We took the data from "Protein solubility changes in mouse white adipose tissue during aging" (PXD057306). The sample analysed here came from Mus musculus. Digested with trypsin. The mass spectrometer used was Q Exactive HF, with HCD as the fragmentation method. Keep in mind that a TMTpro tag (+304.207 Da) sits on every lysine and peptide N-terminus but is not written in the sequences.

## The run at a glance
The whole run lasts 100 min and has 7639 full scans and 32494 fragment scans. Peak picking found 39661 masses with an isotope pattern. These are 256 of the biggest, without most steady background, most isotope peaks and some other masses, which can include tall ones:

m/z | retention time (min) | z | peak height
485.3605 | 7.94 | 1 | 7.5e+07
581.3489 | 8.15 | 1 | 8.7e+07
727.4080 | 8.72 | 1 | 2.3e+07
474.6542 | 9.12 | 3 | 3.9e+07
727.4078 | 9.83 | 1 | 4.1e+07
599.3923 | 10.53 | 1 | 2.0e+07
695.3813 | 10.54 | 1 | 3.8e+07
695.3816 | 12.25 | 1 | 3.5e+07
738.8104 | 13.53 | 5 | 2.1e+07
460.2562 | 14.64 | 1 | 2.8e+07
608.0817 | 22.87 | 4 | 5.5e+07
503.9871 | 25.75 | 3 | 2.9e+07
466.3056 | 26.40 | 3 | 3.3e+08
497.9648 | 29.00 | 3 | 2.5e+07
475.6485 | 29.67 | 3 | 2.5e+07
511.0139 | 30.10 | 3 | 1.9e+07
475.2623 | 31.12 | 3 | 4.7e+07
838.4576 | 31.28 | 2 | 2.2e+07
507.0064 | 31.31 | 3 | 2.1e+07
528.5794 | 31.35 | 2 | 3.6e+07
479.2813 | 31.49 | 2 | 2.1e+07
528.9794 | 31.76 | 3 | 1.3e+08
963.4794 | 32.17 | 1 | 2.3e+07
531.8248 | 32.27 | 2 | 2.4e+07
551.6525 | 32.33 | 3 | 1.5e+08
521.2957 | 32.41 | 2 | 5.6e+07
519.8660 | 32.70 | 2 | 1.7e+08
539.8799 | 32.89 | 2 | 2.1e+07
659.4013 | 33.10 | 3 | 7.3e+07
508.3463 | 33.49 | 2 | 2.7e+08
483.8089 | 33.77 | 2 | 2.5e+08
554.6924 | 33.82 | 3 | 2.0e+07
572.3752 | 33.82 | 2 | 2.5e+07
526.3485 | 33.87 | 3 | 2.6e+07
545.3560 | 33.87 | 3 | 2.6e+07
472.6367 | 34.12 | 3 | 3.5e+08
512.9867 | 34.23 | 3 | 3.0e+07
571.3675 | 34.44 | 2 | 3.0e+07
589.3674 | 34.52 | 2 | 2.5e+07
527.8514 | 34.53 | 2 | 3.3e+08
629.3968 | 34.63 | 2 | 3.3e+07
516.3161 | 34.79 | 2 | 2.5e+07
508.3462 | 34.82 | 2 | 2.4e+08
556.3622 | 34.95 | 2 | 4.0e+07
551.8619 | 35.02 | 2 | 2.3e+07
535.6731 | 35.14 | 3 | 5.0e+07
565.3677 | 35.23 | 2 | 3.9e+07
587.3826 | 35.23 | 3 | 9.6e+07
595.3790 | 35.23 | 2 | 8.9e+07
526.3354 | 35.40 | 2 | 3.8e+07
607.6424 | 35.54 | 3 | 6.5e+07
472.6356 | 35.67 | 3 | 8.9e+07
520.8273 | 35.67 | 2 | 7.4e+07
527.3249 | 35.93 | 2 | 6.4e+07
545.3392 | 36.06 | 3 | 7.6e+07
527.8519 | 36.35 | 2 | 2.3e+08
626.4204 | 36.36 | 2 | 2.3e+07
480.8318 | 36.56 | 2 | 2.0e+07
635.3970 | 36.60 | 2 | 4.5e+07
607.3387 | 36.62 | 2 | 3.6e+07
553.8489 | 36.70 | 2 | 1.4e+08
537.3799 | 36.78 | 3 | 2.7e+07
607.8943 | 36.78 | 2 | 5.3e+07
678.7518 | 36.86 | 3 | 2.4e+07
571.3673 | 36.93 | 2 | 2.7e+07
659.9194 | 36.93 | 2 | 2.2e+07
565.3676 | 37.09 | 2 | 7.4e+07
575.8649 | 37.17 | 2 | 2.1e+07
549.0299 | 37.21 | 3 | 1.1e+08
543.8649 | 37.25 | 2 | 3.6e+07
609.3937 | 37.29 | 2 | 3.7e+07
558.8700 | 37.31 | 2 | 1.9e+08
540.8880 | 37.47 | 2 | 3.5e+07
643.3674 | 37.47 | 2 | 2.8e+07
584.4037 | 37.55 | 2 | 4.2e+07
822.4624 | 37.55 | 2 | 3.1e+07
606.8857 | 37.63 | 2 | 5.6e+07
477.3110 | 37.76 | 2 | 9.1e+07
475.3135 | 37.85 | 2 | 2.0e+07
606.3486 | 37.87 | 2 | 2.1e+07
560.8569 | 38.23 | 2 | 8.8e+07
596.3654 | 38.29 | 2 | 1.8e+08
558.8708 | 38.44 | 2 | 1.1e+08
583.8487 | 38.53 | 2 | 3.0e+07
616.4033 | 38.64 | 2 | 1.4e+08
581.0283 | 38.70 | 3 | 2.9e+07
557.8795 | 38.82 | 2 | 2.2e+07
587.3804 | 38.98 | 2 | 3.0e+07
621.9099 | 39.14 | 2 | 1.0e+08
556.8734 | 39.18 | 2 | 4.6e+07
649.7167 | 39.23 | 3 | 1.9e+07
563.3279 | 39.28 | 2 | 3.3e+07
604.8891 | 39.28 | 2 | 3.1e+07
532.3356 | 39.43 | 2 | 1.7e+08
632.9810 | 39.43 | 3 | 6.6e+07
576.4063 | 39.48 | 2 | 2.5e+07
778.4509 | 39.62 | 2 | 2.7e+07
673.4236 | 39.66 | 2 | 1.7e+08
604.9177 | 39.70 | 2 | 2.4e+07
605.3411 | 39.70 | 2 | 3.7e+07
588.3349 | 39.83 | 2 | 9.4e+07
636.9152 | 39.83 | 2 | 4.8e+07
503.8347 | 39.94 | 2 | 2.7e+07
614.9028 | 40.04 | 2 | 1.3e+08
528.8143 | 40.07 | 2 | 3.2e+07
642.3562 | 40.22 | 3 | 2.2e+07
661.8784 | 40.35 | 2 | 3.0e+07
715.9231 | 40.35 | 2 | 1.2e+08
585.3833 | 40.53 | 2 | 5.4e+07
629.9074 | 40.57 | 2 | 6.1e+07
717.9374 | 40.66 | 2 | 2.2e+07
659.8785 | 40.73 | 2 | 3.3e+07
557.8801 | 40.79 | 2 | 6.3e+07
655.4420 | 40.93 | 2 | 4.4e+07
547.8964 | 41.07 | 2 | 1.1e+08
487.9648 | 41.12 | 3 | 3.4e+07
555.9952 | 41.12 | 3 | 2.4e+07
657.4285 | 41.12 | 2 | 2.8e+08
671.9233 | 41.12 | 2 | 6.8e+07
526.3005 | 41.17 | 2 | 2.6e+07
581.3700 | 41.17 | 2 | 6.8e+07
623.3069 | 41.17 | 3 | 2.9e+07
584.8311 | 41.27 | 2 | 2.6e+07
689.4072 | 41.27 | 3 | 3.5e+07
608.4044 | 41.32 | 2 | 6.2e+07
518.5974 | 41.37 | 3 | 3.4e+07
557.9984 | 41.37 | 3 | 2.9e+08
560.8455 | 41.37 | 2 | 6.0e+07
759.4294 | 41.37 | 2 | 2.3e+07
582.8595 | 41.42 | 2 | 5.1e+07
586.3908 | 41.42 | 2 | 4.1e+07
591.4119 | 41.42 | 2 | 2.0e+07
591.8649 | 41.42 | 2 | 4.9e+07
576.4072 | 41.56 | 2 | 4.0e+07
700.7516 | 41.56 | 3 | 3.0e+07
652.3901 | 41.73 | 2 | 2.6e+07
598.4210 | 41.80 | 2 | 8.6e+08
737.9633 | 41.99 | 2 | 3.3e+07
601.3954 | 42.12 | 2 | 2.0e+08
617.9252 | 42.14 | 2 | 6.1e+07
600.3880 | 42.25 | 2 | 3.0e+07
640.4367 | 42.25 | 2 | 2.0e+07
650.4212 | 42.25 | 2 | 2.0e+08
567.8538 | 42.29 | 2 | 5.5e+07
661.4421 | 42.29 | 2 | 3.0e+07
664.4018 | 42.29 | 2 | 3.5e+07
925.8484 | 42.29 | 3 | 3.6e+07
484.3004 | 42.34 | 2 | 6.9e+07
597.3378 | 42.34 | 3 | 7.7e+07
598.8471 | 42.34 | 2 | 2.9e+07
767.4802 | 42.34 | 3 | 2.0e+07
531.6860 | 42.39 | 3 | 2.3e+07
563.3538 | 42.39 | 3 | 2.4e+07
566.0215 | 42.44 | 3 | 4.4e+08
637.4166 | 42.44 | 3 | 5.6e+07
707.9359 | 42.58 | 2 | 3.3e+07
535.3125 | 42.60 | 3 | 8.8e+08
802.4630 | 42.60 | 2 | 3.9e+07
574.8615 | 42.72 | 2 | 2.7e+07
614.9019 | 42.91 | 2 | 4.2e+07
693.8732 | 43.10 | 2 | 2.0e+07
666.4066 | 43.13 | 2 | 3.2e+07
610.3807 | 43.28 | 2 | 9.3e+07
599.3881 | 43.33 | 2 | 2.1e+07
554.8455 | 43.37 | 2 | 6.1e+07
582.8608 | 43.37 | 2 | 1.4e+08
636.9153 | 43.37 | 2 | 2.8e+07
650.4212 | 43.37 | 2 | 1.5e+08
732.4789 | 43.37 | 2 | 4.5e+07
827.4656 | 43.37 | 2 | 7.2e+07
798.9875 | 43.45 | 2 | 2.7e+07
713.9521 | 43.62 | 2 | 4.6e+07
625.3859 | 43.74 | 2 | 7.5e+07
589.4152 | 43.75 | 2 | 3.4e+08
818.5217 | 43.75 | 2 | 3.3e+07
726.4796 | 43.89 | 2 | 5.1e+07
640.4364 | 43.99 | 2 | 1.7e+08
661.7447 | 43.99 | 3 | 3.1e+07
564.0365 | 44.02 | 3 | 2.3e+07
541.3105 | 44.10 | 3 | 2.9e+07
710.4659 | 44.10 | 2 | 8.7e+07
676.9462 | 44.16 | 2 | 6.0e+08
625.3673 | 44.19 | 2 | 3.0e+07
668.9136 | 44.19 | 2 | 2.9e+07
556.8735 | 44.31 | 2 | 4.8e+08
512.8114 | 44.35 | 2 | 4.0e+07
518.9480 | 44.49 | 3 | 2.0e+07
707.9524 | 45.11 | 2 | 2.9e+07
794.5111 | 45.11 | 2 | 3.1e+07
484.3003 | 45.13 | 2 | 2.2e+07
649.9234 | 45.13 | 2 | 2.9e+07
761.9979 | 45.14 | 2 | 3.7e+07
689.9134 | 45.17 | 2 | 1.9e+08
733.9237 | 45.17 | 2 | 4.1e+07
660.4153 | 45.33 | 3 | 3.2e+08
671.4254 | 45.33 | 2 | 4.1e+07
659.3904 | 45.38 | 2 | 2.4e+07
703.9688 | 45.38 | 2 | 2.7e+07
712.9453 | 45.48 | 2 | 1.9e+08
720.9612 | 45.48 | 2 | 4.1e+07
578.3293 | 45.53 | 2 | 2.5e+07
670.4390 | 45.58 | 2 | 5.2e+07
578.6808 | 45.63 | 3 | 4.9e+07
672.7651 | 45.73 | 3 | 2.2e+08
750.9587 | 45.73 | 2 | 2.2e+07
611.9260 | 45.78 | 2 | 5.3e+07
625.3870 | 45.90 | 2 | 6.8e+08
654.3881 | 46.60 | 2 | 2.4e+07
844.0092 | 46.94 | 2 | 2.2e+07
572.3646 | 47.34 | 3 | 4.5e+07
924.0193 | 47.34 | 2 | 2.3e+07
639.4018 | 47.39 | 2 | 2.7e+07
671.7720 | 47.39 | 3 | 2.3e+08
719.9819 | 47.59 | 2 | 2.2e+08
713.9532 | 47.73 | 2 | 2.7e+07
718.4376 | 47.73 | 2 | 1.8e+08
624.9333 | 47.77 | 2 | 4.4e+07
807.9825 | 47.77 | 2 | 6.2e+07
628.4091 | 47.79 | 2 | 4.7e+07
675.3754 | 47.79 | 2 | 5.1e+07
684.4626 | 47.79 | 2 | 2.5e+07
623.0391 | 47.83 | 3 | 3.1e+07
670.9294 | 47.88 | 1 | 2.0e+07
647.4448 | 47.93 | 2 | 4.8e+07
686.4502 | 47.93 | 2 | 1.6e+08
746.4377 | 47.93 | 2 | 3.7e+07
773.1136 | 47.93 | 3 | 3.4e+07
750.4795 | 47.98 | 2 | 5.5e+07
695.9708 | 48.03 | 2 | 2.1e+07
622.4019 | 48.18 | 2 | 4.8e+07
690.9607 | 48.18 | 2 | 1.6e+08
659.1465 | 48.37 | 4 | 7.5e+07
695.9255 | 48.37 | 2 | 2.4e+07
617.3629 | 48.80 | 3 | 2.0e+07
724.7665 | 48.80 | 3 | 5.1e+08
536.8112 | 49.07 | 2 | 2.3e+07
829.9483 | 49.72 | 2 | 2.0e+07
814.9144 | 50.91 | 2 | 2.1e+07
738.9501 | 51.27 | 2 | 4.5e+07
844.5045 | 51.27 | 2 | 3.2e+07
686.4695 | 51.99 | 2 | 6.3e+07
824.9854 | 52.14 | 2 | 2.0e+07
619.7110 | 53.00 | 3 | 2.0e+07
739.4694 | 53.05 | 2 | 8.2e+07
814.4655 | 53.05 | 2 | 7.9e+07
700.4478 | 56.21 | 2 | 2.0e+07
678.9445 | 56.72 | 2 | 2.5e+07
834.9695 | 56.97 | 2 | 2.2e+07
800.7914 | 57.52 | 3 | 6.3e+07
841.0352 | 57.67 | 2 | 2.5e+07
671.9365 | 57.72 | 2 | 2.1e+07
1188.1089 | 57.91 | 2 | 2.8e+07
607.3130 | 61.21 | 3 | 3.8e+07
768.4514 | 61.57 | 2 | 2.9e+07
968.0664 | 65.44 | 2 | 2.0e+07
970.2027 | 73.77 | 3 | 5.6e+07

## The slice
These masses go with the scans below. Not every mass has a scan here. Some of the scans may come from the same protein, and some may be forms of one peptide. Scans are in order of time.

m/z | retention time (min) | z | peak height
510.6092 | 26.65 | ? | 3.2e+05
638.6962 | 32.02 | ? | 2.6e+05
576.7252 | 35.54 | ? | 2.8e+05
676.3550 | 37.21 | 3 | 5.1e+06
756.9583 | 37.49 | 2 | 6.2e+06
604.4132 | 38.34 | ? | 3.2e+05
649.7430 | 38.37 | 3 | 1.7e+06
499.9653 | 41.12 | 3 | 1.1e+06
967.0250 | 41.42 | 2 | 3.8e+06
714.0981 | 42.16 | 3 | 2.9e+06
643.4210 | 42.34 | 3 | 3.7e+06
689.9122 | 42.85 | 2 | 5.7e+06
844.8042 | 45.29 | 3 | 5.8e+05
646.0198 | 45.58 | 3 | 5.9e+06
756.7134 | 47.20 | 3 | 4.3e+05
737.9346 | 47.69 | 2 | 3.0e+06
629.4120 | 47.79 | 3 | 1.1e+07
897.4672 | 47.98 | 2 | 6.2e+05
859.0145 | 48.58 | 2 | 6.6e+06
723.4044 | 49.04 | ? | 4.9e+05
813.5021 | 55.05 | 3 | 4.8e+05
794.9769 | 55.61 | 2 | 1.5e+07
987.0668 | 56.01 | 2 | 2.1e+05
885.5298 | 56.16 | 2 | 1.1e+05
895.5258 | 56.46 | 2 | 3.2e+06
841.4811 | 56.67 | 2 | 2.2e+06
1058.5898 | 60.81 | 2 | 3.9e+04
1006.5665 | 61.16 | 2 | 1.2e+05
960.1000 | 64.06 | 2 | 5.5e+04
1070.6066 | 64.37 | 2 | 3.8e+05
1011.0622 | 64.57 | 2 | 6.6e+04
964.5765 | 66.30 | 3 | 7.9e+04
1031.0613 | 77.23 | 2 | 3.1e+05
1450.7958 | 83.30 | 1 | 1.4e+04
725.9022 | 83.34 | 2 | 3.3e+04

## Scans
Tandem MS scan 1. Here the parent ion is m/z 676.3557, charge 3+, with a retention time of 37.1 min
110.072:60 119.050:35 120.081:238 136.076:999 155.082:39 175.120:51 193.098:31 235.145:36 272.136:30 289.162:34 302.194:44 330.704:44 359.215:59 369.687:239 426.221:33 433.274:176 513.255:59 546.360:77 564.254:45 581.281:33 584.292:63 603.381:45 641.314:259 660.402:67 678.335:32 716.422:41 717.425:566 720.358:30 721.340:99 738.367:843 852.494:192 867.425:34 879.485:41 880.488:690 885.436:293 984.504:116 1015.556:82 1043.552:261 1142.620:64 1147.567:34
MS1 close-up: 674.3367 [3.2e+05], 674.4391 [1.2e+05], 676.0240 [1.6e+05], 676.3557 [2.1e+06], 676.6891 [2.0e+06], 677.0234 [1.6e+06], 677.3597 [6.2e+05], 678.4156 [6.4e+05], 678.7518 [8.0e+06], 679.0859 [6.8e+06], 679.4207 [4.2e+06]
Annotation: y1 +R = 175.120, y2 +N = 289.162, y3 +H = 426.221, y4 +S = 513.255, y5 +A = 584.292, y6 +G = 641.314, y7 +P = 738.367, y7^2 = 369.687, y8 +F = 885.436, y9 +V = 984.504, y10 +Y = 1147.567, b1 +Q = 433.274, b2 +L = 546.360, b3 +G = 603.381, b4 +G = 660.402, b5 +G = 717.425, b6 +Y = 880.488, b7 +Y = 1043.552, b8 +V = 1142.620, y2-NH3 = 272.136, y7-H2O = 720.358, y7-NH3 = 721.340, y8-H2O = 867.425, a6 = 852.494, a7 = 1015.556, int. PG = 155.082, int. PGASHN = 564.254, imm. H = 110.072, imm. F = 120.081, imm. Y = 136.076
Call: QLGGGYYVFPGASHNR
ID confidence: 99%

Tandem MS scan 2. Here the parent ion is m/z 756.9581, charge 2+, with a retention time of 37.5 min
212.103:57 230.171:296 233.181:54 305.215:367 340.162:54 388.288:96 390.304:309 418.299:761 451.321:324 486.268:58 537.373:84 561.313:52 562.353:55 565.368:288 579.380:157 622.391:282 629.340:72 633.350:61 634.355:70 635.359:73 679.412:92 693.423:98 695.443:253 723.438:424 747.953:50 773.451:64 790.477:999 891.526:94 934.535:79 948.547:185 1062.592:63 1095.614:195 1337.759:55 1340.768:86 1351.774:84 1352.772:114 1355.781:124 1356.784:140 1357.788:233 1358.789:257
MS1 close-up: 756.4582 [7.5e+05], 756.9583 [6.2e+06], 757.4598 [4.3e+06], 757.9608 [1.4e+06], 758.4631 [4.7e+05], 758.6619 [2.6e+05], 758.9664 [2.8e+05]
Annotation: y1 +K = 451.321, y2 +Q = 579.380, y3 +N = 693.423, y4 +P = 790.477, y5 +T = 891.526, y6 +G = 948.547, y7 +F = 1095.614, b1 +L = 418.299, b2 +F = 565.368, b3 +G = 622.391, b4 +T = 723.438, b6 +PN = 934.535, b7 +Q = 1062.592, y2-NH3 = 562.353, y4-NH3 = 773.451, a1 = 390.304, a2 = 537.373, a4 = 695.443, precursor-H2O^2 = 747.953, int. PN = 212.103, int. PNQ = 340.162, whole tag = 305.215
Call: LFGTPNQK
ID confidence: 99%

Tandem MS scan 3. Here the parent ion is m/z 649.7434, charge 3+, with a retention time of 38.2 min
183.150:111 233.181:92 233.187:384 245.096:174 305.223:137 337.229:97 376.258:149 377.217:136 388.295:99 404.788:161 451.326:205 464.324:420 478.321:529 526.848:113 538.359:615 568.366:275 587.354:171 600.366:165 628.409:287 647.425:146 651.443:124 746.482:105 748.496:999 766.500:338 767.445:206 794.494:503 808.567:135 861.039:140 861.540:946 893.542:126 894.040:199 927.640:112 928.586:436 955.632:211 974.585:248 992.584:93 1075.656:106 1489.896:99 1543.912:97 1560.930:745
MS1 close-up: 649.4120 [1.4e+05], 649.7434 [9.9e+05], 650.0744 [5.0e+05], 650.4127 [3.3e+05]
Annotation: y1 +K = 451.326, y2 +S = 538.359, y3 +I = 651.443, y4 +P = 748.496, y6 +PM(ox) = 992.584, b1 +A = 376.258, b2 +K = 808.567, b2^2 = 404.788, b3 +F = 955.632, b3^2 = 478.321, b4^2 +P = 526.848, b5^2 +M(ox) = 600.366, y6-CH4SO = 928.586, y6-H2O = 974.585, y7-CH4SO = 1075.656, a3 = 927.640, precursor-CH4SO^3 = 628.409
Call: AKFPM(ox)PISK
ID confidence: 90%

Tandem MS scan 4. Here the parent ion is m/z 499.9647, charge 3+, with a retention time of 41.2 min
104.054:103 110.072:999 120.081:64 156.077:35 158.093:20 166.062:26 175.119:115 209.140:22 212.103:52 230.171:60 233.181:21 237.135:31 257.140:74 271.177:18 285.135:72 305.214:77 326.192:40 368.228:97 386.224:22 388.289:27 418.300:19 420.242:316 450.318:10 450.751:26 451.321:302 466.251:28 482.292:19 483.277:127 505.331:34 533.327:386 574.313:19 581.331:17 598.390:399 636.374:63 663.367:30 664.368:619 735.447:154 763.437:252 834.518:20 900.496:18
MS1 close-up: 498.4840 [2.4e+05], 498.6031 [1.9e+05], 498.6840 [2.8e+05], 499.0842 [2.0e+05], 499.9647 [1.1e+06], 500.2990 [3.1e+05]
Annotation: y1 +K = 451.321, y2 +F = 598.390, y3 +H = 735.447, y3^2 = 368.228, y4 +V = 834.518, b1 +D = 420.242, b2 +I = 533.327, b3 +M = 664.368, b4 +V = 763.437, b5 +H = 900.496, b5^2 = 450.751, a2 = 505.331, a3 = 636.374, int. VH-CO = 209.140, int. VH = 237.135, int. HF-CO = 257.140, int. HF = 285.135, imm. M = 104.054, imm. H = 110.072, imm. F = 120.081, whole tag = 305.214
Call: DIMVHFK
ID confidence: 99%

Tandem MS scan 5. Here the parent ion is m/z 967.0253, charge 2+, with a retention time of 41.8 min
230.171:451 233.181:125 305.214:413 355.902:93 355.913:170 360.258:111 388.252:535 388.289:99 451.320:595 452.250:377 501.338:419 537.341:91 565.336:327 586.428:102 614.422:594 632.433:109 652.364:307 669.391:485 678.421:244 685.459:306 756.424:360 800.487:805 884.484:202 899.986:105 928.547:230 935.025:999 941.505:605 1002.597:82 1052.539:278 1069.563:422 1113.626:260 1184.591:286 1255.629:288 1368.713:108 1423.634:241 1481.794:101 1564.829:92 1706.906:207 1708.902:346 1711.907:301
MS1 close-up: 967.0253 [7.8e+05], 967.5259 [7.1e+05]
Annotation: y9 = 1069.563, y11 +GE = 1255.629, y12 +I = 1368.713, y13 +L = 1481.794, b1 +M(ox) = 452.250, b2 +L = 565.336, b3 +I = 678.421, y9-NH3 = 1052.539, b2-CH4SO = 501.338, b3-CH4SO = 614.422, b5-CH4SO = 800.487, a2 = 537.341, precursor-CH4SO^2 = 935.025, whole tag = 305.214
Call: M(ox)LIGEPRGPMIDQR
ID confidence: 40%

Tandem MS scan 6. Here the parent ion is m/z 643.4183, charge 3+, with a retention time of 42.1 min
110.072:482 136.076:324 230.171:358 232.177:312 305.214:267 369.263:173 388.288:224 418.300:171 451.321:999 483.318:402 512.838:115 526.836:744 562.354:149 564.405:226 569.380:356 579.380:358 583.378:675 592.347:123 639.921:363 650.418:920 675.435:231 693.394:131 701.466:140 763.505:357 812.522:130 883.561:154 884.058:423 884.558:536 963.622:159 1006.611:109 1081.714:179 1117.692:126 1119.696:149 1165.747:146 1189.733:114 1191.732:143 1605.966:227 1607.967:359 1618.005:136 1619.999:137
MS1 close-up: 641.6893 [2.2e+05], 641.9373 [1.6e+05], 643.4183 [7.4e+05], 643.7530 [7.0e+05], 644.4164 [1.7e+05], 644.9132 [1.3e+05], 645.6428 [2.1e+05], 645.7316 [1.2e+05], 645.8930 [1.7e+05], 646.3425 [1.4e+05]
Annotation: y1 +K = 451.321, y2 +Q = 579.380, y3 +A = 650.418, y4 +I = 763.505, y6 +SL = 963.622, y8 +VE = 1191.732, b1^2 +K = 369.263, b3^2 +VE = 483.318, b4^2 +S = 526.836, b5 +L = 1165.747, b5^2 = 583.378, b6^2 +I = 639.921, b7^2 +A = 675.435, y2-NH3 = 562.354, whole tag = 305.214
Call: KVESLIAQK
ID confidence: 99%

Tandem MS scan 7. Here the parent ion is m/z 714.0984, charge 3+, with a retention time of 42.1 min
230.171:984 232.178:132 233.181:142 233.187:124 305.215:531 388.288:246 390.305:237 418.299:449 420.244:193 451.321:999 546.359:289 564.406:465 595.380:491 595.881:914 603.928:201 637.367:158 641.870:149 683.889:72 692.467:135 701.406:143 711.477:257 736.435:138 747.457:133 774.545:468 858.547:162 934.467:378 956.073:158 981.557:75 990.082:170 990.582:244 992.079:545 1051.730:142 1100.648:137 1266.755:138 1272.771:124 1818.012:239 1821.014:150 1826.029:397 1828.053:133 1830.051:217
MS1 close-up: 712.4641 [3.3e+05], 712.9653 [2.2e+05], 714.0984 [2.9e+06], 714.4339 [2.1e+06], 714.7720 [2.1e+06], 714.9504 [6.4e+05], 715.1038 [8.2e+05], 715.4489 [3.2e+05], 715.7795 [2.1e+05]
Annotation: y1 +K = 451.321, y2 +L = 564.406, y3 +F = 711.477, y4 +F = 858.547, y6 +NQ = 1100.648, b1 +D = 420.244, b6^2 = 641.870, whole tag = 305.215
Call: DTSKNQFFLK
ID confidence: 90%

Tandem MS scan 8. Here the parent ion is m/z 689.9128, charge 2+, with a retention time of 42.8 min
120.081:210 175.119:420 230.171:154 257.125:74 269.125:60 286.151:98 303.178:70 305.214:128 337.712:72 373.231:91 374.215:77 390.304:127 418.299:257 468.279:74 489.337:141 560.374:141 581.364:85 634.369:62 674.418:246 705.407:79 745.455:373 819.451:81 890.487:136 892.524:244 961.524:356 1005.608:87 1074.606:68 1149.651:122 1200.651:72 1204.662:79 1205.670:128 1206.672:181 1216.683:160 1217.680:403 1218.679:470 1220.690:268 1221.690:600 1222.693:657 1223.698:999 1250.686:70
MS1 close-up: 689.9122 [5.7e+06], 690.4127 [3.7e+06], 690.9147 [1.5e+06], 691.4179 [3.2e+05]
Annotation: y1 +R = 175.119, y2 +Q = 303.178, y3 +A = 374.215, y5 +FL = 634.369, y6 +A = 705.407, y7 +N = 819.451, y8 +A = 890.487, y9 +A = 961.524, b1 +L = 418.299, b2 +A = 489.337, b3 +A = 560.374, b4 +N = 674.418, b5 +A = 745.455, b6 +F = 892.524, b7 +L = 1005.608, y2-NH3 = 286.151, a1 = 390.304, int. AAN = 257.125, imm. F = 120.081, whole tag = 305.214
Call: LAANAFLAQR
ID confidence: 99%

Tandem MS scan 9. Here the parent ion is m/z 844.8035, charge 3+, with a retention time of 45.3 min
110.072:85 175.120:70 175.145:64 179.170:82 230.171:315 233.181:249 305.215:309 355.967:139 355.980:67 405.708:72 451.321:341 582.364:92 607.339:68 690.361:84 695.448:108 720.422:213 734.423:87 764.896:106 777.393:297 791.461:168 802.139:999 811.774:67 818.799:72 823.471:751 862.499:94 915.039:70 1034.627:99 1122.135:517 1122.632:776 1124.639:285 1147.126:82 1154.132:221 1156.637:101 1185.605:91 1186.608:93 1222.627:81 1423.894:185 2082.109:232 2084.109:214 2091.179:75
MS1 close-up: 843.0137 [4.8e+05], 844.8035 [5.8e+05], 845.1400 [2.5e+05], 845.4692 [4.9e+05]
Annotation: y1 +K = 451.321, y2 +M = 582.364, y3 +I = 695.448, y6 +PEL = 1034.627, b4 = 607.339, b5 +I = 720.422, b6 +A = 791.461, b7 +A = 862.499, precursor-CH4SO^3 = 823.471, whole tag = 305.215
Call: SGTGIAAM(ox)SVM(ox)RPELIMK
ID confidence: 99%

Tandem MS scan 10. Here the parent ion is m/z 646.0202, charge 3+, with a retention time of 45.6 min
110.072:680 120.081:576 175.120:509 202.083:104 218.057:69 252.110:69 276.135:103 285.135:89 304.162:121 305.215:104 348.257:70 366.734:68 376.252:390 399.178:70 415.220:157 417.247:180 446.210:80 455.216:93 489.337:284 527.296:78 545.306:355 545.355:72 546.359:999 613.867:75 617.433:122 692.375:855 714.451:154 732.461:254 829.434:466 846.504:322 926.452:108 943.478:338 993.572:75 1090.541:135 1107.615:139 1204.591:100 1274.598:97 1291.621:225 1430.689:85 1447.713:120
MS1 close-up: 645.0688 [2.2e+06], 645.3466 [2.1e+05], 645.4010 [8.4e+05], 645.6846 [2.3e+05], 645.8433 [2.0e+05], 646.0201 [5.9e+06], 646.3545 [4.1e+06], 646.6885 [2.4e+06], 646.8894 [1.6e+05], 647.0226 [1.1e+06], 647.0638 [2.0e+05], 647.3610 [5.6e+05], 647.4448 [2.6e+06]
Annotation: y1 +R = 175.120, y2 +E = 304.162, y3 +I = 417.247, y4 +Q = 545.306, y5 +F = 692.375, y6 +H = 829.434, y6^2 = 415.220, y7 +N = 943.478, y8 +F = 1090.541, y9 +N = 1204.591, y10 +S = 1291.621, y12 +GV = 1447.713, b1 +A = 376.252, b2 +L = 489.337, b3 +G = 546.359, b5 +VS = 732.461, b6 +N = 846.504, b7 +F = 993.572, b8 +N = 1107.615, y4-H2O = 527.296, y7-NH3 = 926.452, y10-NH3 = 1274.598, y12-NH3 = 1430.689, b5-H2O = 714.451, a1 = 348.257, int. SN = 202.083, int. NH = 252.110, int. FQ = 276.135, int. HF = 285.135, int. FNH = 399.178, imm. H = 110.072, imm. F = 120.081, whole tag = 305.215
Call: ALGVSNFNHFQIER
ID confidence: 99%

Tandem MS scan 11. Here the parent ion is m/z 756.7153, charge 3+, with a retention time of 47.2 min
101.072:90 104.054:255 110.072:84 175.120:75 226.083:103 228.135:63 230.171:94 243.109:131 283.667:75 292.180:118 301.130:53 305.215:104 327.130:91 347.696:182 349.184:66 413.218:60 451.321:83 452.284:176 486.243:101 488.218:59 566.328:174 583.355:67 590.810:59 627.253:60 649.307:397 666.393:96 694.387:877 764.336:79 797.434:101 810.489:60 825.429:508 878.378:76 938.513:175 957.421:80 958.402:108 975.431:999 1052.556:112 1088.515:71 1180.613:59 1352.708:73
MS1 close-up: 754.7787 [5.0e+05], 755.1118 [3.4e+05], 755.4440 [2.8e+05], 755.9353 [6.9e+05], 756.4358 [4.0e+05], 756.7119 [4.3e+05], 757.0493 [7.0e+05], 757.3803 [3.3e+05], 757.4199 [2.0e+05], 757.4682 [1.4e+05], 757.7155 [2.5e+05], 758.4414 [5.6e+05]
Annotation: y1 +R = 175.120, y3 +SS = 349.184, y4 +H = 486.243, y5 +Y = 649.307, y6 +D = 764.336, y7 +N = 878.378, y8 +P = 975.431, y8^2 = 488.218, y9 +I = 1088.515, b1 +F = 452.284, b2 +N = 566.328, b3 +Q = 694.387, b4 +M = 825.429, b5 +L = 938.513, b6 +N = 1052.556, b7 +Q = 1180.613, y8-H2O = 957.421, y8-NH3 = 958.402, a3 = 666.393, a4 = 797.434, int. LN = 228.135, int. NQ = 243.109, int. YH = 301.130, int. PND = 327.130, int. PNDYH = 627.253, imm. Q = 101.072, imm. M = 104.054, imm. H = 110.072, whole tag = 305.215
Call: FNQMLNQIPNDYHSSR
ID confidence: 99%

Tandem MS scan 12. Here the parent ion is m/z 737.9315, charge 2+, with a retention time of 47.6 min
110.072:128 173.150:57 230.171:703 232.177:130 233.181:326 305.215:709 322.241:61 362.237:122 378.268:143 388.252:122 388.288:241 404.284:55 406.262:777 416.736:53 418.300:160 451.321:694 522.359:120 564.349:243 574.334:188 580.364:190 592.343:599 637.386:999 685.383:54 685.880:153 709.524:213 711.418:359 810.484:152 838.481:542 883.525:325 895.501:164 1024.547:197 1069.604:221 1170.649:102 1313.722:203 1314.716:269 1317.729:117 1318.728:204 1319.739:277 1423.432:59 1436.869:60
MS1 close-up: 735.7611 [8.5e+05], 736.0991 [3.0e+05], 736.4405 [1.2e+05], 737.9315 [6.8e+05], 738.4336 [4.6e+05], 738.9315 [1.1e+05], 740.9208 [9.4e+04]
Annotation: y1 +K = 451.321, y2 +E = 580.364, y3 +G = 637.386, y5 +FV = 883.525, y6 +W = 1069.604, b1 +T = 406.262, b2 +W = 592.343, b4 +FV = 838.481, b5 +G = 895.501, b6 +E = 1024.547, b2-H2O = 574.334, a1 = 378.268, a2 = 564.349, a3 = 711.418, a4 = 810.484, whole tag = 305.215
Call: TWFVGEK
ID confidence: 95%

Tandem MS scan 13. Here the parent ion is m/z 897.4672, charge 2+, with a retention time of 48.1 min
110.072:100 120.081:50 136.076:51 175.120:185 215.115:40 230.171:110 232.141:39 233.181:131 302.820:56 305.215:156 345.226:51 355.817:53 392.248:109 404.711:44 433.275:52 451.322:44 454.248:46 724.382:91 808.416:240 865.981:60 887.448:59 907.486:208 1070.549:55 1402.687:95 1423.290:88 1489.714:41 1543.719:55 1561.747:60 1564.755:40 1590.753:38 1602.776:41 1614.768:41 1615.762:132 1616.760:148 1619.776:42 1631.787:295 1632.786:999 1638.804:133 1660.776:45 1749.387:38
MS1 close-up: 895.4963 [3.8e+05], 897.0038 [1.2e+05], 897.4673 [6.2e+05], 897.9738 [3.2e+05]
Annotation: y1 +R = 175.120, y2 +G = 232.141, y3 +L = 345.226, y6 +FMT = 724.382, y7 +Y = 887.448, y13 = 1402.687, b1 +S = 392.248, b6 = 808.416, b7 +V = 907.486, b8 +Y = 1070.549, y2-NH3 = 215.115, b13-NH3 = 1602.776, imm. F = 120.081, imm. Y = 136.076, whole tag = 305.215
Call: SGGSSQVYFMTLGR
ID confidence: 99%

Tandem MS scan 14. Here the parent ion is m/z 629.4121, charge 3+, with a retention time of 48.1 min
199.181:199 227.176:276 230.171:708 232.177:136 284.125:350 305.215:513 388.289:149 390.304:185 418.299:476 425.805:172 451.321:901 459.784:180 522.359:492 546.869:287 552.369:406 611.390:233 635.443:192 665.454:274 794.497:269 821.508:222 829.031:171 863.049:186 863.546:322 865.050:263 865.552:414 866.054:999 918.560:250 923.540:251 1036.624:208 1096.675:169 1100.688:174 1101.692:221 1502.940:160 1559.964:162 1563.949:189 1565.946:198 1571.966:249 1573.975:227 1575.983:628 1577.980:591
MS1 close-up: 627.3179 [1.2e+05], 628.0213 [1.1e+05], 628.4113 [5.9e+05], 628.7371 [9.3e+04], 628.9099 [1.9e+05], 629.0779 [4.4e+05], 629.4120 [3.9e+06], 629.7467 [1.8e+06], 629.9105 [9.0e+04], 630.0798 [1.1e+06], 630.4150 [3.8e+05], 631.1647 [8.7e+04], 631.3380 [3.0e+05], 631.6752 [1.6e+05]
Annotation: y1 +K = 451.321, y2 +T = 552.369, y3 +L = 665.454, y4 +E = 794.497, y5 +E = 923.540, y6 +L = 1036.624, b1 +L = 418.299, b2^2 +K = 425.805, b4^2 +LE = 546.869, b5^2 +E = 611.390, a1 = 390.304, whole tag = 305.215
Call: LKLEELTK
ID confidence: 99%

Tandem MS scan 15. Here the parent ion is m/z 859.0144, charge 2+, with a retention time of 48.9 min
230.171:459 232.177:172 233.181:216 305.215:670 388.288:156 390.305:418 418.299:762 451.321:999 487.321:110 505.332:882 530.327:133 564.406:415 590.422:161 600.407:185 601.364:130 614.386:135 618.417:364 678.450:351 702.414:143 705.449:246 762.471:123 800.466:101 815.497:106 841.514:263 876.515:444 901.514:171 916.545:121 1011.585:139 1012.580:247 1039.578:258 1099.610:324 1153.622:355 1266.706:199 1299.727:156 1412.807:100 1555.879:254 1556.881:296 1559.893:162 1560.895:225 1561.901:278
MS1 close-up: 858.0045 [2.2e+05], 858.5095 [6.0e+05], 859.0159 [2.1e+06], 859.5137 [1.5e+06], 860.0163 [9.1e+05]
Annotation: y1 +K = 451.321, y2 +L = 564.406, y3 +N = 678.450, y4 +Y = 841.514, y6 +GN = 1012.580, y7 +S = 1099.610, y9 +SI = 1299.727, b1 +L = 418.299, b2 +S = 505.332, b3 +I = 618.417, b4 +S = 705.449, b5 +G = 762.471, b6 +N = 876.515, b7 +Y = 1039.578, b8 +N = 1153.622, b9 +L = 1266.706, b2-H2O = 487.321, b3-H2O = 600.407, a1 = 390.305, a3 = 590.422, a7 = 1011.585, whole tag = 305.215
Call: LSISGNYNLK
ID confidence: 99%

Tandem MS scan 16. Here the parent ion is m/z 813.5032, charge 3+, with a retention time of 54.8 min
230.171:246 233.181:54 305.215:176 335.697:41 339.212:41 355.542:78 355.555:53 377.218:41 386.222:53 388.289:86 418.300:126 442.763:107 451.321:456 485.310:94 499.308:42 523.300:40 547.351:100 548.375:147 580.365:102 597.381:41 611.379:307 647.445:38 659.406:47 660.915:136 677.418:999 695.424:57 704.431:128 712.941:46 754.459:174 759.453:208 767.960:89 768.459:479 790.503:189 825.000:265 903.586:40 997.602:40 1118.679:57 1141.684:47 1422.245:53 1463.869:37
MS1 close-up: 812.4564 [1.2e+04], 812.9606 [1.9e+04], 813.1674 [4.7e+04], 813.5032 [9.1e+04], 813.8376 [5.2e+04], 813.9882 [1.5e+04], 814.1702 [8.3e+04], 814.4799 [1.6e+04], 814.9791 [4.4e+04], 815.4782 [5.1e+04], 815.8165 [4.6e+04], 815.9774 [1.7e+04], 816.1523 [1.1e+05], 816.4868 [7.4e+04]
Annotation: y1 +K = 451.321, y2 +E = 580.365, y3 +P = 677.418, y3^2 = 339.212, y4 +L = 790.503, y5 +L = 903.586, y7 +SQ = 1118.679, b1 +I = 418.300, b4^2 +NKE = 547.351, b5^2 +Q = 611.379, b6^2 +V = 660.915, b7^2 +S = 704.431, b8^2 +Q = 768.459, b9^2 +L = 825.000, y3-H2O = 659.406, b7-H2O^2 = 695.424, b8-H2O^2 = 759.453, whole tag = 305.215
Call: INKEQVSQLLPEK
ID confidence: 99%

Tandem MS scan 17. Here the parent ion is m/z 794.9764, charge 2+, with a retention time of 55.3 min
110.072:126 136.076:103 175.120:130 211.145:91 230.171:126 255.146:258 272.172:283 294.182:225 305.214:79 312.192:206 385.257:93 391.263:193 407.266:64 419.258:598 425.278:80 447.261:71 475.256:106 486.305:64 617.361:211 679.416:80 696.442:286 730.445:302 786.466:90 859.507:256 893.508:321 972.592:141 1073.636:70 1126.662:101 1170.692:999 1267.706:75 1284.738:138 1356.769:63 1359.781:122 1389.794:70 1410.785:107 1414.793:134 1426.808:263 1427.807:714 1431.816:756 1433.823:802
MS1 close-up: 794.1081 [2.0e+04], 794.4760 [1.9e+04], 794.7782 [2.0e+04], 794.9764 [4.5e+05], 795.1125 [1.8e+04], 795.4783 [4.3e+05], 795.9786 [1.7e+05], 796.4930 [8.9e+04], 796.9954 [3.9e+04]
Annotation: y1 +R = 175.120, y2 +P = 272.172, y3 +L = 385.257, y4 +T = 486.305, y6 +PL = 696.442, y7 +Y = 859.507, y8 +I = 972.592, y9 +T = 1073.636, y10 +P = 1170.692, b1 +N = 419.258, b3 +PT = 617.361, b4 +I = 730.445, b5 +Y = 893.508, y2-NH3 = 255.146, y6-NH3 = 679.416, a1 = 391.263, precursor-NH3^2 = 786.466, int. PL = 211.145, int. PTI-H2O = 294.182, int. PTI = 312.192, int. PLTL = 425.278, int. PTIY = 475.256, imm. Y = 136.076, whole tag = 305.214
Call: NPTIYPLTLPR
ID confidence: 99%

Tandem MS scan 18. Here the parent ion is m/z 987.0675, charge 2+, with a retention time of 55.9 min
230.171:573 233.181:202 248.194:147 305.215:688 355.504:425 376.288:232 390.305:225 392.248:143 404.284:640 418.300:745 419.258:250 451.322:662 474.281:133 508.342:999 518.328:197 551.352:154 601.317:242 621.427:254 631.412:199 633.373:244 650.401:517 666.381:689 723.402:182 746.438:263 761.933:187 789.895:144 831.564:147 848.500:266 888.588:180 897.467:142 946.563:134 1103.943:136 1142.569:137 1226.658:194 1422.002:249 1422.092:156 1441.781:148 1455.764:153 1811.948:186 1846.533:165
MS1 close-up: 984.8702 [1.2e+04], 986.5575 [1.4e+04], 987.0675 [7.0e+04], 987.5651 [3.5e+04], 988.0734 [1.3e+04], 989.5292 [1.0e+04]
Annotation: y1 +K = 451.322, y2 +G = 508.342, y3 +L = 621.427, y5 +PL = 831.564, y6 +G = 888.588, b1 +V = 404.284, b2 +F = 551.352, b3 +D = 666.381, b4 +G = 723.402, b6 +SS = 897.467, b9 +TSG = 1142.569, a1 = 376.288, whole tag = 305.215
Call: VFDGSSTSGPLLGK
ID confidence: 99%

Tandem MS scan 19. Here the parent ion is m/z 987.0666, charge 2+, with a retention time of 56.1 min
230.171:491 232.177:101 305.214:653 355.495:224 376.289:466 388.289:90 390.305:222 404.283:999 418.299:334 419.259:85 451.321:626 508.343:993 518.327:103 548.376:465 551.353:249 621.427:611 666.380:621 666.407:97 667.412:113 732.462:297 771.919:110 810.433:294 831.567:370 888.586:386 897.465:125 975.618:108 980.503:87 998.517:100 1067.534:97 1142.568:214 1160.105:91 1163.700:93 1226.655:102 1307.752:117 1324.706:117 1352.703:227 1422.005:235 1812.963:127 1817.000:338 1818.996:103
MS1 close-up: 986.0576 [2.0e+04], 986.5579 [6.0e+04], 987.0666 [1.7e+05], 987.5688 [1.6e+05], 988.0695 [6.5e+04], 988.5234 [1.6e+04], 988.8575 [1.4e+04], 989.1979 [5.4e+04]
Same precursor as scan 18 and at about the same time. Shared peaks include scan 18's b3, b6, b9, y1, y2, y3, y5 and y6.
Annotation: y1 +K = 451.321, y2 +G = 508.343, y3 +L = 621.427, y5 +PL = 831.567, y6 +G = 888.586, y7 +S = 975.618, y9 +ST = 1163.700, y11 +GS = 1307.752, b1 +V = 404.283, b2 +F = 551.353, b3 +D = 666.380, b5 +GS = 810.433, b6 +S = 897.465, b7 +T = 998.517, b9 +SG = 1142.568, b11 +PL = 1352.703, b7-H2O = 980.503, b8-H2O = 1067.534, a1 = 376.289, a11 = 1324.706, whole tag = 305.214
Call: VFDGSSTSGPLLGK
ID confidence: 99%

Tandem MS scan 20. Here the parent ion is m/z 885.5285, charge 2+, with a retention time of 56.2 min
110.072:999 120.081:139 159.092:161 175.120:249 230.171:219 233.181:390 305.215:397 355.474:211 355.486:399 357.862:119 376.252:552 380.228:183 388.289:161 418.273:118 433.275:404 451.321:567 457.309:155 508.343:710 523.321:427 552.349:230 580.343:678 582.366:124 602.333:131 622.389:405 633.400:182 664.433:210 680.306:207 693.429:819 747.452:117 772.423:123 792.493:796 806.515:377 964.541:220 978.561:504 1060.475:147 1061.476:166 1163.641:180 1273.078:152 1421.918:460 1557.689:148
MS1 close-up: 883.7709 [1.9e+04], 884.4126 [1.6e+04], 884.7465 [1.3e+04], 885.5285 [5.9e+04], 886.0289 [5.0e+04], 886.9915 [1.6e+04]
Annotation: y1 +K = 451.321, y2 +G = 508.343, y4 +GV = 664.433, y6 +GA = 792.493, y8 +GD = 964.541, b1 +A = 376.252, b2 +G = 433.275, b3 +F = 580.343, b4 +L = 693.429, b5 +I = 806.515, b7 +GD = 978.561, b10 +GAG = 1163.641, a3 = 552.349, imm. F = 120.081, whole tag = 305.215
Call: AGFLIGDGAGVGK
ID confidence: 99%

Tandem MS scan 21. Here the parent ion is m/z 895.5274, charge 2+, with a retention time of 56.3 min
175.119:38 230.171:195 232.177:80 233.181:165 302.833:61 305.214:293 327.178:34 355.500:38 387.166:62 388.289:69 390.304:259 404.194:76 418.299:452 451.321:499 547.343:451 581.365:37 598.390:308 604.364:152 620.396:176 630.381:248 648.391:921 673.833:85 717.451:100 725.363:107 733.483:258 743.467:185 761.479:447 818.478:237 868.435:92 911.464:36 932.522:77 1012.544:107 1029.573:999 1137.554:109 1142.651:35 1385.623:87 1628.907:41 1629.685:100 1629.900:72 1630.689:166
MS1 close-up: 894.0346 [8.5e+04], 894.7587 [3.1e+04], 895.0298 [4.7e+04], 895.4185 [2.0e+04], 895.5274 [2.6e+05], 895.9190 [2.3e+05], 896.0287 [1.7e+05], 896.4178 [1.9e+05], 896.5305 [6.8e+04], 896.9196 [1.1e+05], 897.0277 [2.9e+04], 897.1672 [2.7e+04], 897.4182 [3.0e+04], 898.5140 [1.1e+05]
Annotation: y1 +K = 451.321, y2 +F = 598.390, y4 +GY = 818.478, y5 +N = 932.522, y7 +IP = 1142.651, b1 +I = 418.299, b2 +E = 547.343, b3 +T = 648.391, b4 +I = 761.479, y2-NH3 = 581.365, b3-H2O = 630.381, b4-H2O = 743.467, a1 = 390.304, a3 = 620.396, a4 = 733.483, whole tag = 305.214
Call: IETIPNGYFK
ID confidence: 99%

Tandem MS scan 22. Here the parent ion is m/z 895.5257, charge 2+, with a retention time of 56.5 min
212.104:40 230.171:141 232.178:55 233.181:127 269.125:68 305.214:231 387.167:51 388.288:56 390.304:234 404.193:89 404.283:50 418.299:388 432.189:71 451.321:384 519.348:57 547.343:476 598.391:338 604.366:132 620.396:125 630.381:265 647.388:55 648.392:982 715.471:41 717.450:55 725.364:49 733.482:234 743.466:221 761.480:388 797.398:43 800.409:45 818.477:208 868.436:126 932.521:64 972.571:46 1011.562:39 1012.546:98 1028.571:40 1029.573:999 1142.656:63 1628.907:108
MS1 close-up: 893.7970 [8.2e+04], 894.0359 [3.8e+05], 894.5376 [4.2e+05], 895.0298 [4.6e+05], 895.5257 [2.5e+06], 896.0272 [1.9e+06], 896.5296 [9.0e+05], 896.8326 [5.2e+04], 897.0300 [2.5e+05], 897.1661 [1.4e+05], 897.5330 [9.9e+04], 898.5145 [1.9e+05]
The same precursor as scan 21 and at about the same time. Shared peaks include scan 21's b2, b3, b4, y1, y2, y4, y5 and y7.
Annotation: y1 +K = 451.321, y2 +F = 598.391, y4 +GY = 818.477, y5 +N = 932.521, y7 +IP = 1142.656, b1 +I = 418.299, b2 +E = 547.343, b3 +T = 648.392, b4 +I = 761.480, b6 +PN = 972.571, b3-H2O = 630.381, b4-H2O = 743.466, a1 = 390.304, a2 = 519.348, a3 = 620.396, a4 = 733.482, int. PN = 212.104, int. PNG = 269.125, int. PNGY = 432.189, whole tag = 305.214
Call: IETIPNGYFK
ID confidence: 99%

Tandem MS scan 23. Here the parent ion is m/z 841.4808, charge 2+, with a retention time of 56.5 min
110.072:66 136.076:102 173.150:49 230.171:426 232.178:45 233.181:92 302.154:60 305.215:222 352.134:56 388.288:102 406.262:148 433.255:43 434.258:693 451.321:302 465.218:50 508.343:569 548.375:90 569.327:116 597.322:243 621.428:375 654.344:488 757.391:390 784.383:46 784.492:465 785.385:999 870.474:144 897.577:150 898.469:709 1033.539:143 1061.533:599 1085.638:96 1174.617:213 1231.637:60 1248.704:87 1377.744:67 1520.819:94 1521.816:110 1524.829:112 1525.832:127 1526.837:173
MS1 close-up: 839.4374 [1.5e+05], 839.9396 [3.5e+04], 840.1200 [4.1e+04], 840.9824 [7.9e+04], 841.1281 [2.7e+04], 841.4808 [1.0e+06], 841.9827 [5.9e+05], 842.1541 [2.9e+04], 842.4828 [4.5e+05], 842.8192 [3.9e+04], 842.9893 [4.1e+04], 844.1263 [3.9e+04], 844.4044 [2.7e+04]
Annotation: y1 +K = 451.321, y2 +G = 508.343, y3 +L = 621.428, y4 +Y = 784.492, y5 +I = 897.577, y7 +GM = 1085.638, y8 +Y = 1248.704, b1 +E = 434.258, b2 +Y = 597.322, b3 +G = 654.344, b4 +M = 785.385, b5 +I = 898.469, b6 +Y = 1061.533, b7 +L = 1174.617, b8 +G = 1231.637, a1 = 406.262, a2 = 569.327, a4 = 757.391, a5 = 870.474, a6 = 1033.539, int. GMI = 302.154, int. YGM = 352.134, int. YGMI = 465.218, imm. Y = 136.076, whole tag = 305.215
Call: EYGMIYLGK
ID confidence: 99%

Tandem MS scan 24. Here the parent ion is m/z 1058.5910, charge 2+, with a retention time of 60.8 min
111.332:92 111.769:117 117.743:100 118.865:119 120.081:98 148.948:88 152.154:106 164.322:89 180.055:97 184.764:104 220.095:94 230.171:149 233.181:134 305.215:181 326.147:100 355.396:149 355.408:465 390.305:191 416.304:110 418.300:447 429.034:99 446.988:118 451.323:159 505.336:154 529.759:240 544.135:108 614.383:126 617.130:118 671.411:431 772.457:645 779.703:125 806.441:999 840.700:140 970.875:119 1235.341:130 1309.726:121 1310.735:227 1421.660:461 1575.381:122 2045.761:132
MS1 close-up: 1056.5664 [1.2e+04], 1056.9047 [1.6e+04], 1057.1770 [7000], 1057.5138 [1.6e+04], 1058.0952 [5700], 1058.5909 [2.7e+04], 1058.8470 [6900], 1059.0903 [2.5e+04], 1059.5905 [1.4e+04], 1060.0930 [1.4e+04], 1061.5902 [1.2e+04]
Annotation: y1 +K = 451.323, y2 +Y = 614.383, y3 +G = 671.411, y4 +T = 772.457, y10 = 1310.735, b1 +L = 418.300, b2 +S = 505.336, b4 +WD = 806.441, a1 = 390.305, whole tag = 305.215
Call: LSWDPSPSAVTGYK
ID confidence: 99%

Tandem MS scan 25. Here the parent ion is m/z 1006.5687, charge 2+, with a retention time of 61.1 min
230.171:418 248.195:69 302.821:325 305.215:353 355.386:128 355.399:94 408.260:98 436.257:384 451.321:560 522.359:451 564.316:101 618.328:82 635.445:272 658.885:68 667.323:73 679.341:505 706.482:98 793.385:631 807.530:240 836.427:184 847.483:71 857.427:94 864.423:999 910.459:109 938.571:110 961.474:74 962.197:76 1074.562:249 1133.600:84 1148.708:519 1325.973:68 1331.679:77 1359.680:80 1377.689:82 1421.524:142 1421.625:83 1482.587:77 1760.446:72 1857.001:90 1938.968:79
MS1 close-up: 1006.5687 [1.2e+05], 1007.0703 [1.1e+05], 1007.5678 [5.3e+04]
Annotation: y1 +K = 451.321, y2 +A = 522.359, y3 +L = 635.445, y4 +A = 706.482, y5 +T = 807.530, y6 +M = 938.571, y8 +PL = 1148.708, b1 +M = 436.257, b2 +Q = 564.316, b3 +D = 679.341, b4 +N = 793.385, b5 +A = 864.423, b6 +P = 961.474, b7 +L = 1074.562, b10 +MTA = 1377.689, y10-NH3^2 = 658.885, b10-H2O = 1359.680, a1 = 408.260, a5 = 836.427, whole tag = 305.215
Call: MQDNAPLMTALAK
ID confidence: 99%

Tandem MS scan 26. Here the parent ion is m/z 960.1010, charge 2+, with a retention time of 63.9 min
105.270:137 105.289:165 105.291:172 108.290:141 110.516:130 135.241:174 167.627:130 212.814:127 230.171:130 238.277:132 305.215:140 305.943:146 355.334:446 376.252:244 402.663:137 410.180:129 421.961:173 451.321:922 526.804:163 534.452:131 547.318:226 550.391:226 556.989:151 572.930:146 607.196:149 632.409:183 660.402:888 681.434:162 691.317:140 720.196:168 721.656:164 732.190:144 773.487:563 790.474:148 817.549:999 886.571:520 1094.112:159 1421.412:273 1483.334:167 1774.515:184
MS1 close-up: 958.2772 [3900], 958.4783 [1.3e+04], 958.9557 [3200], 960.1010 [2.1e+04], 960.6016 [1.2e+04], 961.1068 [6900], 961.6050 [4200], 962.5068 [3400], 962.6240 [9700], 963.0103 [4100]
Annotation: y1 +K = 451.321, y2 +V = 550.391, y5 +PGL = 817.549, b1 +A = 376.252, b3 +GN = 547.318, b4 +I = 660.402, b5 +L = 773.487, b6 +L = 886.571, a4 = 632.409, whole tag = 305.215
Call: AGNILLSEPGLVK
ID confidence: 99%

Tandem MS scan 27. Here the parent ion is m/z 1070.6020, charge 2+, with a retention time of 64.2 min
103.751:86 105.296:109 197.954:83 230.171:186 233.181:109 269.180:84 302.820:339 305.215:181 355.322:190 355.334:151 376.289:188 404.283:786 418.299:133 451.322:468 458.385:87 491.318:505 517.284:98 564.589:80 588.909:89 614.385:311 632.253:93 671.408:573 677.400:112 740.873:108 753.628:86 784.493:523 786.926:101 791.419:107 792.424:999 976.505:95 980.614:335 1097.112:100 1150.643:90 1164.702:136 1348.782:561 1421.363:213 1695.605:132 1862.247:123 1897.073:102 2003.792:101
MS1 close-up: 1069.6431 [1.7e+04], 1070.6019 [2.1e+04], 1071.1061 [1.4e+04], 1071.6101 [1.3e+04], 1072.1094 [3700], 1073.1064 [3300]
Annotation: y1 +K = 451.322, y2 +Y = 614.385, y3 +G = 671.408, y4 +L = 784.493, y6 +PV = 980.614, y8 +PS = 1164.702, y10 +PS = 1348.782, b1 +V = 404.283, b2 +S = 491.318, b3 +W = 677.400, b4 +D = 792.424, b6 +PS = 976.505, a1 = 376.289, whole tag = 305.215
Call: VSWDPSPSPVLGYK
ID confidence: 99%

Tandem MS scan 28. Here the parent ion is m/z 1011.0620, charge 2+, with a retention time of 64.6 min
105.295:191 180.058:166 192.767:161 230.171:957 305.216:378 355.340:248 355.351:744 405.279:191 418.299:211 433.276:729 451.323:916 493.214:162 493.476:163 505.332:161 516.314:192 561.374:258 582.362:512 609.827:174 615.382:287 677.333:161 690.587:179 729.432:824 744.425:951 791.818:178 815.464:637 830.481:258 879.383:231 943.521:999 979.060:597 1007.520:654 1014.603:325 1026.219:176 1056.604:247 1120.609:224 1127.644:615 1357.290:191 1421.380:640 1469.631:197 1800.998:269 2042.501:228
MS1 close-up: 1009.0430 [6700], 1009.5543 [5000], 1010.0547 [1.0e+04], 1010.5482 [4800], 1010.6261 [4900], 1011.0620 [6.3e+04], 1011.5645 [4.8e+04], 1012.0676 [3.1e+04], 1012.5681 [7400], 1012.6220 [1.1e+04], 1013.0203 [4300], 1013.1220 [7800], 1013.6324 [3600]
Annotation: y1 +K = 451.323, y2 +M = 582.362, y3 +F = 729.432, y4 +T = 830.481, y6 +LA = 1014.603, b1 +Q = 433.276, b6 = 1007.520, b7 +L = 1120.609, b2-CH4SO = 516.314, b3-CH4SO = 615.382, b4-CH4SO = 744.425, b5-CH4SO = 815.464, b6-CH4SO = 943.521, b7-CH4SO = 1056.604, b8-CH4SO = 1127.644, a1 = 405.279, precursor-CH4SO^2 = 979.060, whole tag = 305.216
Call: QM(ox)VEAQLATFMK
ID confidence: 99%

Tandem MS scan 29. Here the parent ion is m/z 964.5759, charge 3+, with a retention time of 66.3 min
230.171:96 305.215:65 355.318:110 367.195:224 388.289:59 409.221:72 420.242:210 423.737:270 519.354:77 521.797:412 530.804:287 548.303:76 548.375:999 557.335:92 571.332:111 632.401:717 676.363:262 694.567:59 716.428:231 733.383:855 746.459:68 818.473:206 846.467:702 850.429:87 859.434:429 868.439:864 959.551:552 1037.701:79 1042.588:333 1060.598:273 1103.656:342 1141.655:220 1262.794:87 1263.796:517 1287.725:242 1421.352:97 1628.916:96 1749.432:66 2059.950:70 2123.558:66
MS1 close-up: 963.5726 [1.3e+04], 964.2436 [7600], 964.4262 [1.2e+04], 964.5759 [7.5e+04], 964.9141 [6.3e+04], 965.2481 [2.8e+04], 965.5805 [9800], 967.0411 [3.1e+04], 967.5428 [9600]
Annotation: y2 +PK = 548.375, y4 +GK = 1037.701, y4^2 = 519.354, y6 +PE = 1263.796, y6^2 = 632.401, y8^2 +LD = 746.459, b1 +D = 420.242, b3 +AG = 548.303, b4 +Q = 676.363, b5 +G = 733.383, b6 +L = 846.467, b7 +L = 959.551, b8 +T = 1060.598, b10 +VQ = 1287.725, b13 +ILD = 1628.916, b8-H2O = 1042.588, b9-H2O = 1141.655, a6 = 818.473, int. PEGK = 716.428, whole tag = 305.215
Call: DAGQGLLTVQILDPEGKPK
ID confidence: 99%

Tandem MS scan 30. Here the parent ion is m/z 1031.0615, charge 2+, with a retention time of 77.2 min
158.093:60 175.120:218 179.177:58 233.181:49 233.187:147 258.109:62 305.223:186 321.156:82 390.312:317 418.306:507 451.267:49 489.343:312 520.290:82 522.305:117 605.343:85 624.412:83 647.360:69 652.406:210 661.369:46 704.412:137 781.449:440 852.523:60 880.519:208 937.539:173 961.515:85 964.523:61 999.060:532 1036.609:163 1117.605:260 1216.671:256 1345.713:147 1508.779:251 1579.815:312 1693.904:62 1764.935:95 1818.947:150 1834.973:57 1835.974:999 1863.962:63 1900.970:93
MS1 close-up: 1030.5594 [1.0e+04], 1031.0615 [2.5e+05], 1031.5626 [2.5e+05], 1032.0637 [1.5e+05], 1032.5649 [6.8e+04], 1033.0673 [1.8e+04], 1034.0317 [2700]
Annotation: y1 +R = 175.120, y3 +LY = 451.267, y4 +A = 522.305, b1 +I = 418.306, b2 +A = 489.343, b3 +Y = 652.406, b4 +E = 781.449, b5 +V = 880.519, b6 +G = 937.539, b7 +V = 1036.609, y1-NH3 = 158.093, y2-NH3 = 321.156, y5-CH4SO = 605.343, y6-CH4SO = 704.412, y8-CH4SO = 961.515, y10-CH4SO = 1117.605, y13-CH4SO = 1508.779, a1 = 390.312, a3 = 624.412, a5 = 852.523, precursor-CH4SO^2 = 999.060
Call: IAYEVGVQEVM(ox)ALYR
ID confidence: 99%

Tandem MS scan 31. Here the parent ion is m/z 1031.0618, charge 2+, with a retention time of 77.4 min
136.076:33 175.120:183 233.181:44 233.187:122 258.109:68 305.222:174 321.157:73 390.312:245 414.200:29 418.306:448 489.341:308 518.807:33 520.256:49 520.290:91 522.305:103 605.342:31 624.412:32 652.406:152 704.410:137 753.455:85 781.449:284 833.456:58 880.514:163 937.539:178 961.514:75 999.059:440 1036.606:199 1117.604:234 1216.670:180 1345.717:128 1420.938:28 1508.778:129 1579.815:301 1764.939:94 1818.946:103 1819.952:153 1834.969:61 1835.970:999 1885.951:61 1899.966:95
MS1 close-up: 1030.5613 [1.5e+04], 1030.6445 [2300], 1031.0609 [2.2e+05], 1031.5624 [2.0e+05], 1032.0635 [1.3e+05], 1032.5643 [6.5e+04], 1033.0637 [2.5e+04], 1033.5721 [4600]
The same precursor as scan 30 and at about the same time. The peaks in common include scan 30's b2, b3, b4, b5, b6, b7, y1 and y4.
Annotation: y1 +R = 175.120, y4 +ALY = 522.305, b1 +I = 418.306, b2 +A = 489.341, b3 +Y = 652.406, b4 +E = 781.449, b5 +V = 880.514, b6 +G = 937.539, b7 +V = 1036.606, y2-NH3 = 321.157, y5-CH4SO = 605.342, y6-CH4SO = 704.410, y7-CH4SO = 833.456, y8-CH4SO = 961.514, y10-CH4SO = 1117.604, y11-CH4SO = 1216.670, y12-CH4SO = 1345.717, y13-CH4SO = 1508.778, y14-CH4SO = 1579.815, a1 = 390.312, a3 = 624.412, a4 = 753.455, precursor-CH4SO^2 = 999.059, int. GVQE = 414.200, imm. Y = 136.076
Call: IAYEVGVQEVM(ox)ALYR
ID confidence: 99%

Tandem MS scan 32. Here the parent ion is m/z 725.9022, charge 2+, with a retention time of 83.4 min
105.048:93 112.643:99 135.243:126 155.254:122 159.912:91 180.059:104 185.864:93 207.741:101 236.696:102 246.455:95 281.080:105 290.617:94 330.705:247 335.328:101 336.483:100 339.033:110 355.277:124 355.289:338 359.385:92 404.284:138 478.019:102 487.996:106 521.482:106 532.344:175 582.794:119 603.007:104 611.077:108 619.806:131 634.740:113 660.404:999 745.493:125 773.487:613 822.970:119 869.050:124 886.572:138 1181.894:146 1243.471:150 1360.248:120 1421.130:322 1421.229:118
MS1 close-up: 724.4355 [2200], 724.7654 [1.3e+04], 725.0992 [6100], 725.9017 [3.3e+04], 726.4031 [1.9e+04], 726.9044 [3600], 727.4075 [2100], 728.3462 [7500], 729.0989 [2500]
Annotation: b1 +V = 404.284, b2 +Q = 532.344, b3 +Q = 660.404, b4 +L = 773.487, b5 +L = 886.572, a4 = 745.493
Call: VQQLLQEMSA
ID confidence: 95%

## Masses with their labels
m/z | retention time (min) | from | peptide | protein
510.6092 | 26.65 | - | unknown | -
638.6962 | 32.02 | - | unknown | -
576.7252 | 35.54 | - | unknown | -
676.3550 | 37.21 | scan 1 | QLGGGYYVFPGASHNR | Samhd1
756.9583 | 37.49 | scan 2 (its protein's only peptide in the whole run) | LFGTPNQK | Egfr (rests on one peptide)
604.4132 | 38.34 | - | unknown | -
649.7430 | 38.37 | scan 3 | AKFPM(ox)PISK | Aoc1l3
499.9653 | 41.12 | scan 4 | DIMVHFK | Cul4a
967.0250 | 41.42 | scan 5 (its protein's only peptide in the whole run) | M(ox)LIGEPRGPMIDQR (only a guess) | Cstf2t, if the peptide is right (rests on one peptide)
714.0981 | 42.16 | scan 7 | DTSKNQFFLK | a variant or close relative of Ig-like domain-containing protein (Q9DCD9)
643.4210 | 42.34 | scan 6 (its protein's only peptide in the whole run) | KVESLIAQK | Lamb1 (rests on one peptide)
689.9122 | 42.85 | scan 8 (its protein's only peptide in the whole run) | LAANAFLAQR | Ugdh (rests on one peptide)
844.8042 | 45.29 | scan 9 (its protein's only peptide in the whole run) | SGTGIAAM(ox)SVM(ox)RPELIMK | Atp6v0c (rests on one peptide)
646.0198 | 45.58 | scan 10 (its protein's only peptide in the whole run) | ALGVSNFNHFQIER | Akr1b8 (rests on one peptide)
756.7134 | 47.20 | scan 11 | FNQMLNQIPNDYHSSR | Col12a1
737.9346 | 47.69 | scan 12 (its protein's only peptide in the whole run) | TWFVGEK | Gstm4 (rests on one peptide)
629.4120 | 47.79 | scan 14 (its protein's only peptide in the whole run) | LKLEELTK | Tmem120a (rests on one peptide)
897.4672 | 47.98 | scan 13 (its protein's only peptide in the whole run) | SGGSSQVYFMTLGR | Map4k4 (rests on one peptide)
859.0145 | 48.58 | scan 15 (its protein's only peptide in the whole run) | LSISGNYNLK | Serpina1d (rests on one peptide)
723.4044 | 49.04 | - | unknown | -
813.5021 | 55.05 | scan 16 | INKEQVSQLLPEK | Samhd1
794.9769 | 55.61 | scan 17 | NPTIYPLTLPR | Ig-like domain-containing protein (Q9DCD9)
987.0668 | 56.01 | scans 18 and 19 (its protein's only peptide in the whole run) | VFDGSSTSGPLLGK | Cuzd1 (rests on one peptide)
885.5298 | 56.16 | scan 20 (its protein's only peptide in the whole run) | AGFLIGDGAGVGK | Sbno2 (or a close relative) (rests on one peptide)
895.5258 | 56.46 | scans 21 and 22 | IETIPNGYFK | Prelp
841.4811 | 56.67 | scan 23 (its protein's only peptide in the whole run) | EYGMIYLGK | Snd1 (rests on one peptide)
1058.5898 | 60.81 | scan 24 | LSWDPSPSAVTGYK | Col12a1
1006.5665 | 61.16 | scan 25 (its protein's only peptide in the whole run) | MQDNAPLMTALAK | Srpra (rests on one peptide)
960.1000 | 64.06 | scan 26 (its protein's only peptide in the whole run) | AGNILLSEPGLVK | Taok2 (rests on one peptide)
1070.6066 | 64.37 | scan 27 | VSWDPSPSPVLGYK | Col12a1
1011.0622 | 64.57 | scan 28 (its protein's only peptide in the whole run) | QM(ox)VEAQLATFMK | S100a9 (rests on one peptide)
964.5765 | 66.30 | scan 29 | DAGQGLLTVQILDPEGKPK | Flnc
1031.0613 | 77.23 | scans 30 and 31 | IAYEVGVQEVM(ox)ALYR | Aoc1l3
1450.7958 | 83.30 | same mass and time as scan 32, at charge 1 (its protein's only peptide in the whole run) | VQQLLQEMSA | Irak4 (rests on one peptide)
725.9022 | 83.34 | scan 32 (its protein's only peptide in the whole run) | VQQLLQEMSA | Irak4 (rests on one peptide)

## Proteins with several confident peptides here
- Scans 1 and 16: 2 peptides of Deoxynucleoside triphosphate triphosphohydrolase SAMHD1 (Samhd1, Q60710). These scans cover residues 181-196 and 574-586 of its 658 residues.
- Scans 3, 30 and 31: 2 peptides of Amine oxidase (Aoc1l3, Q6WIZ7). These scans cover residues 379-387 and 454-468 of its 820 residues.
- Scans 7 and 17: 2 peptides of Ig-like domain-containing protein (Q9DCD9) or of its close relatives.
- Scans 11, 24 and 27: 3 peptides of Collagen alpha-1(XII) chain (Col12a1, Q60847). These scans cover residues 352-365, 2136-2149 and 2925-2940 of its 3120 residues.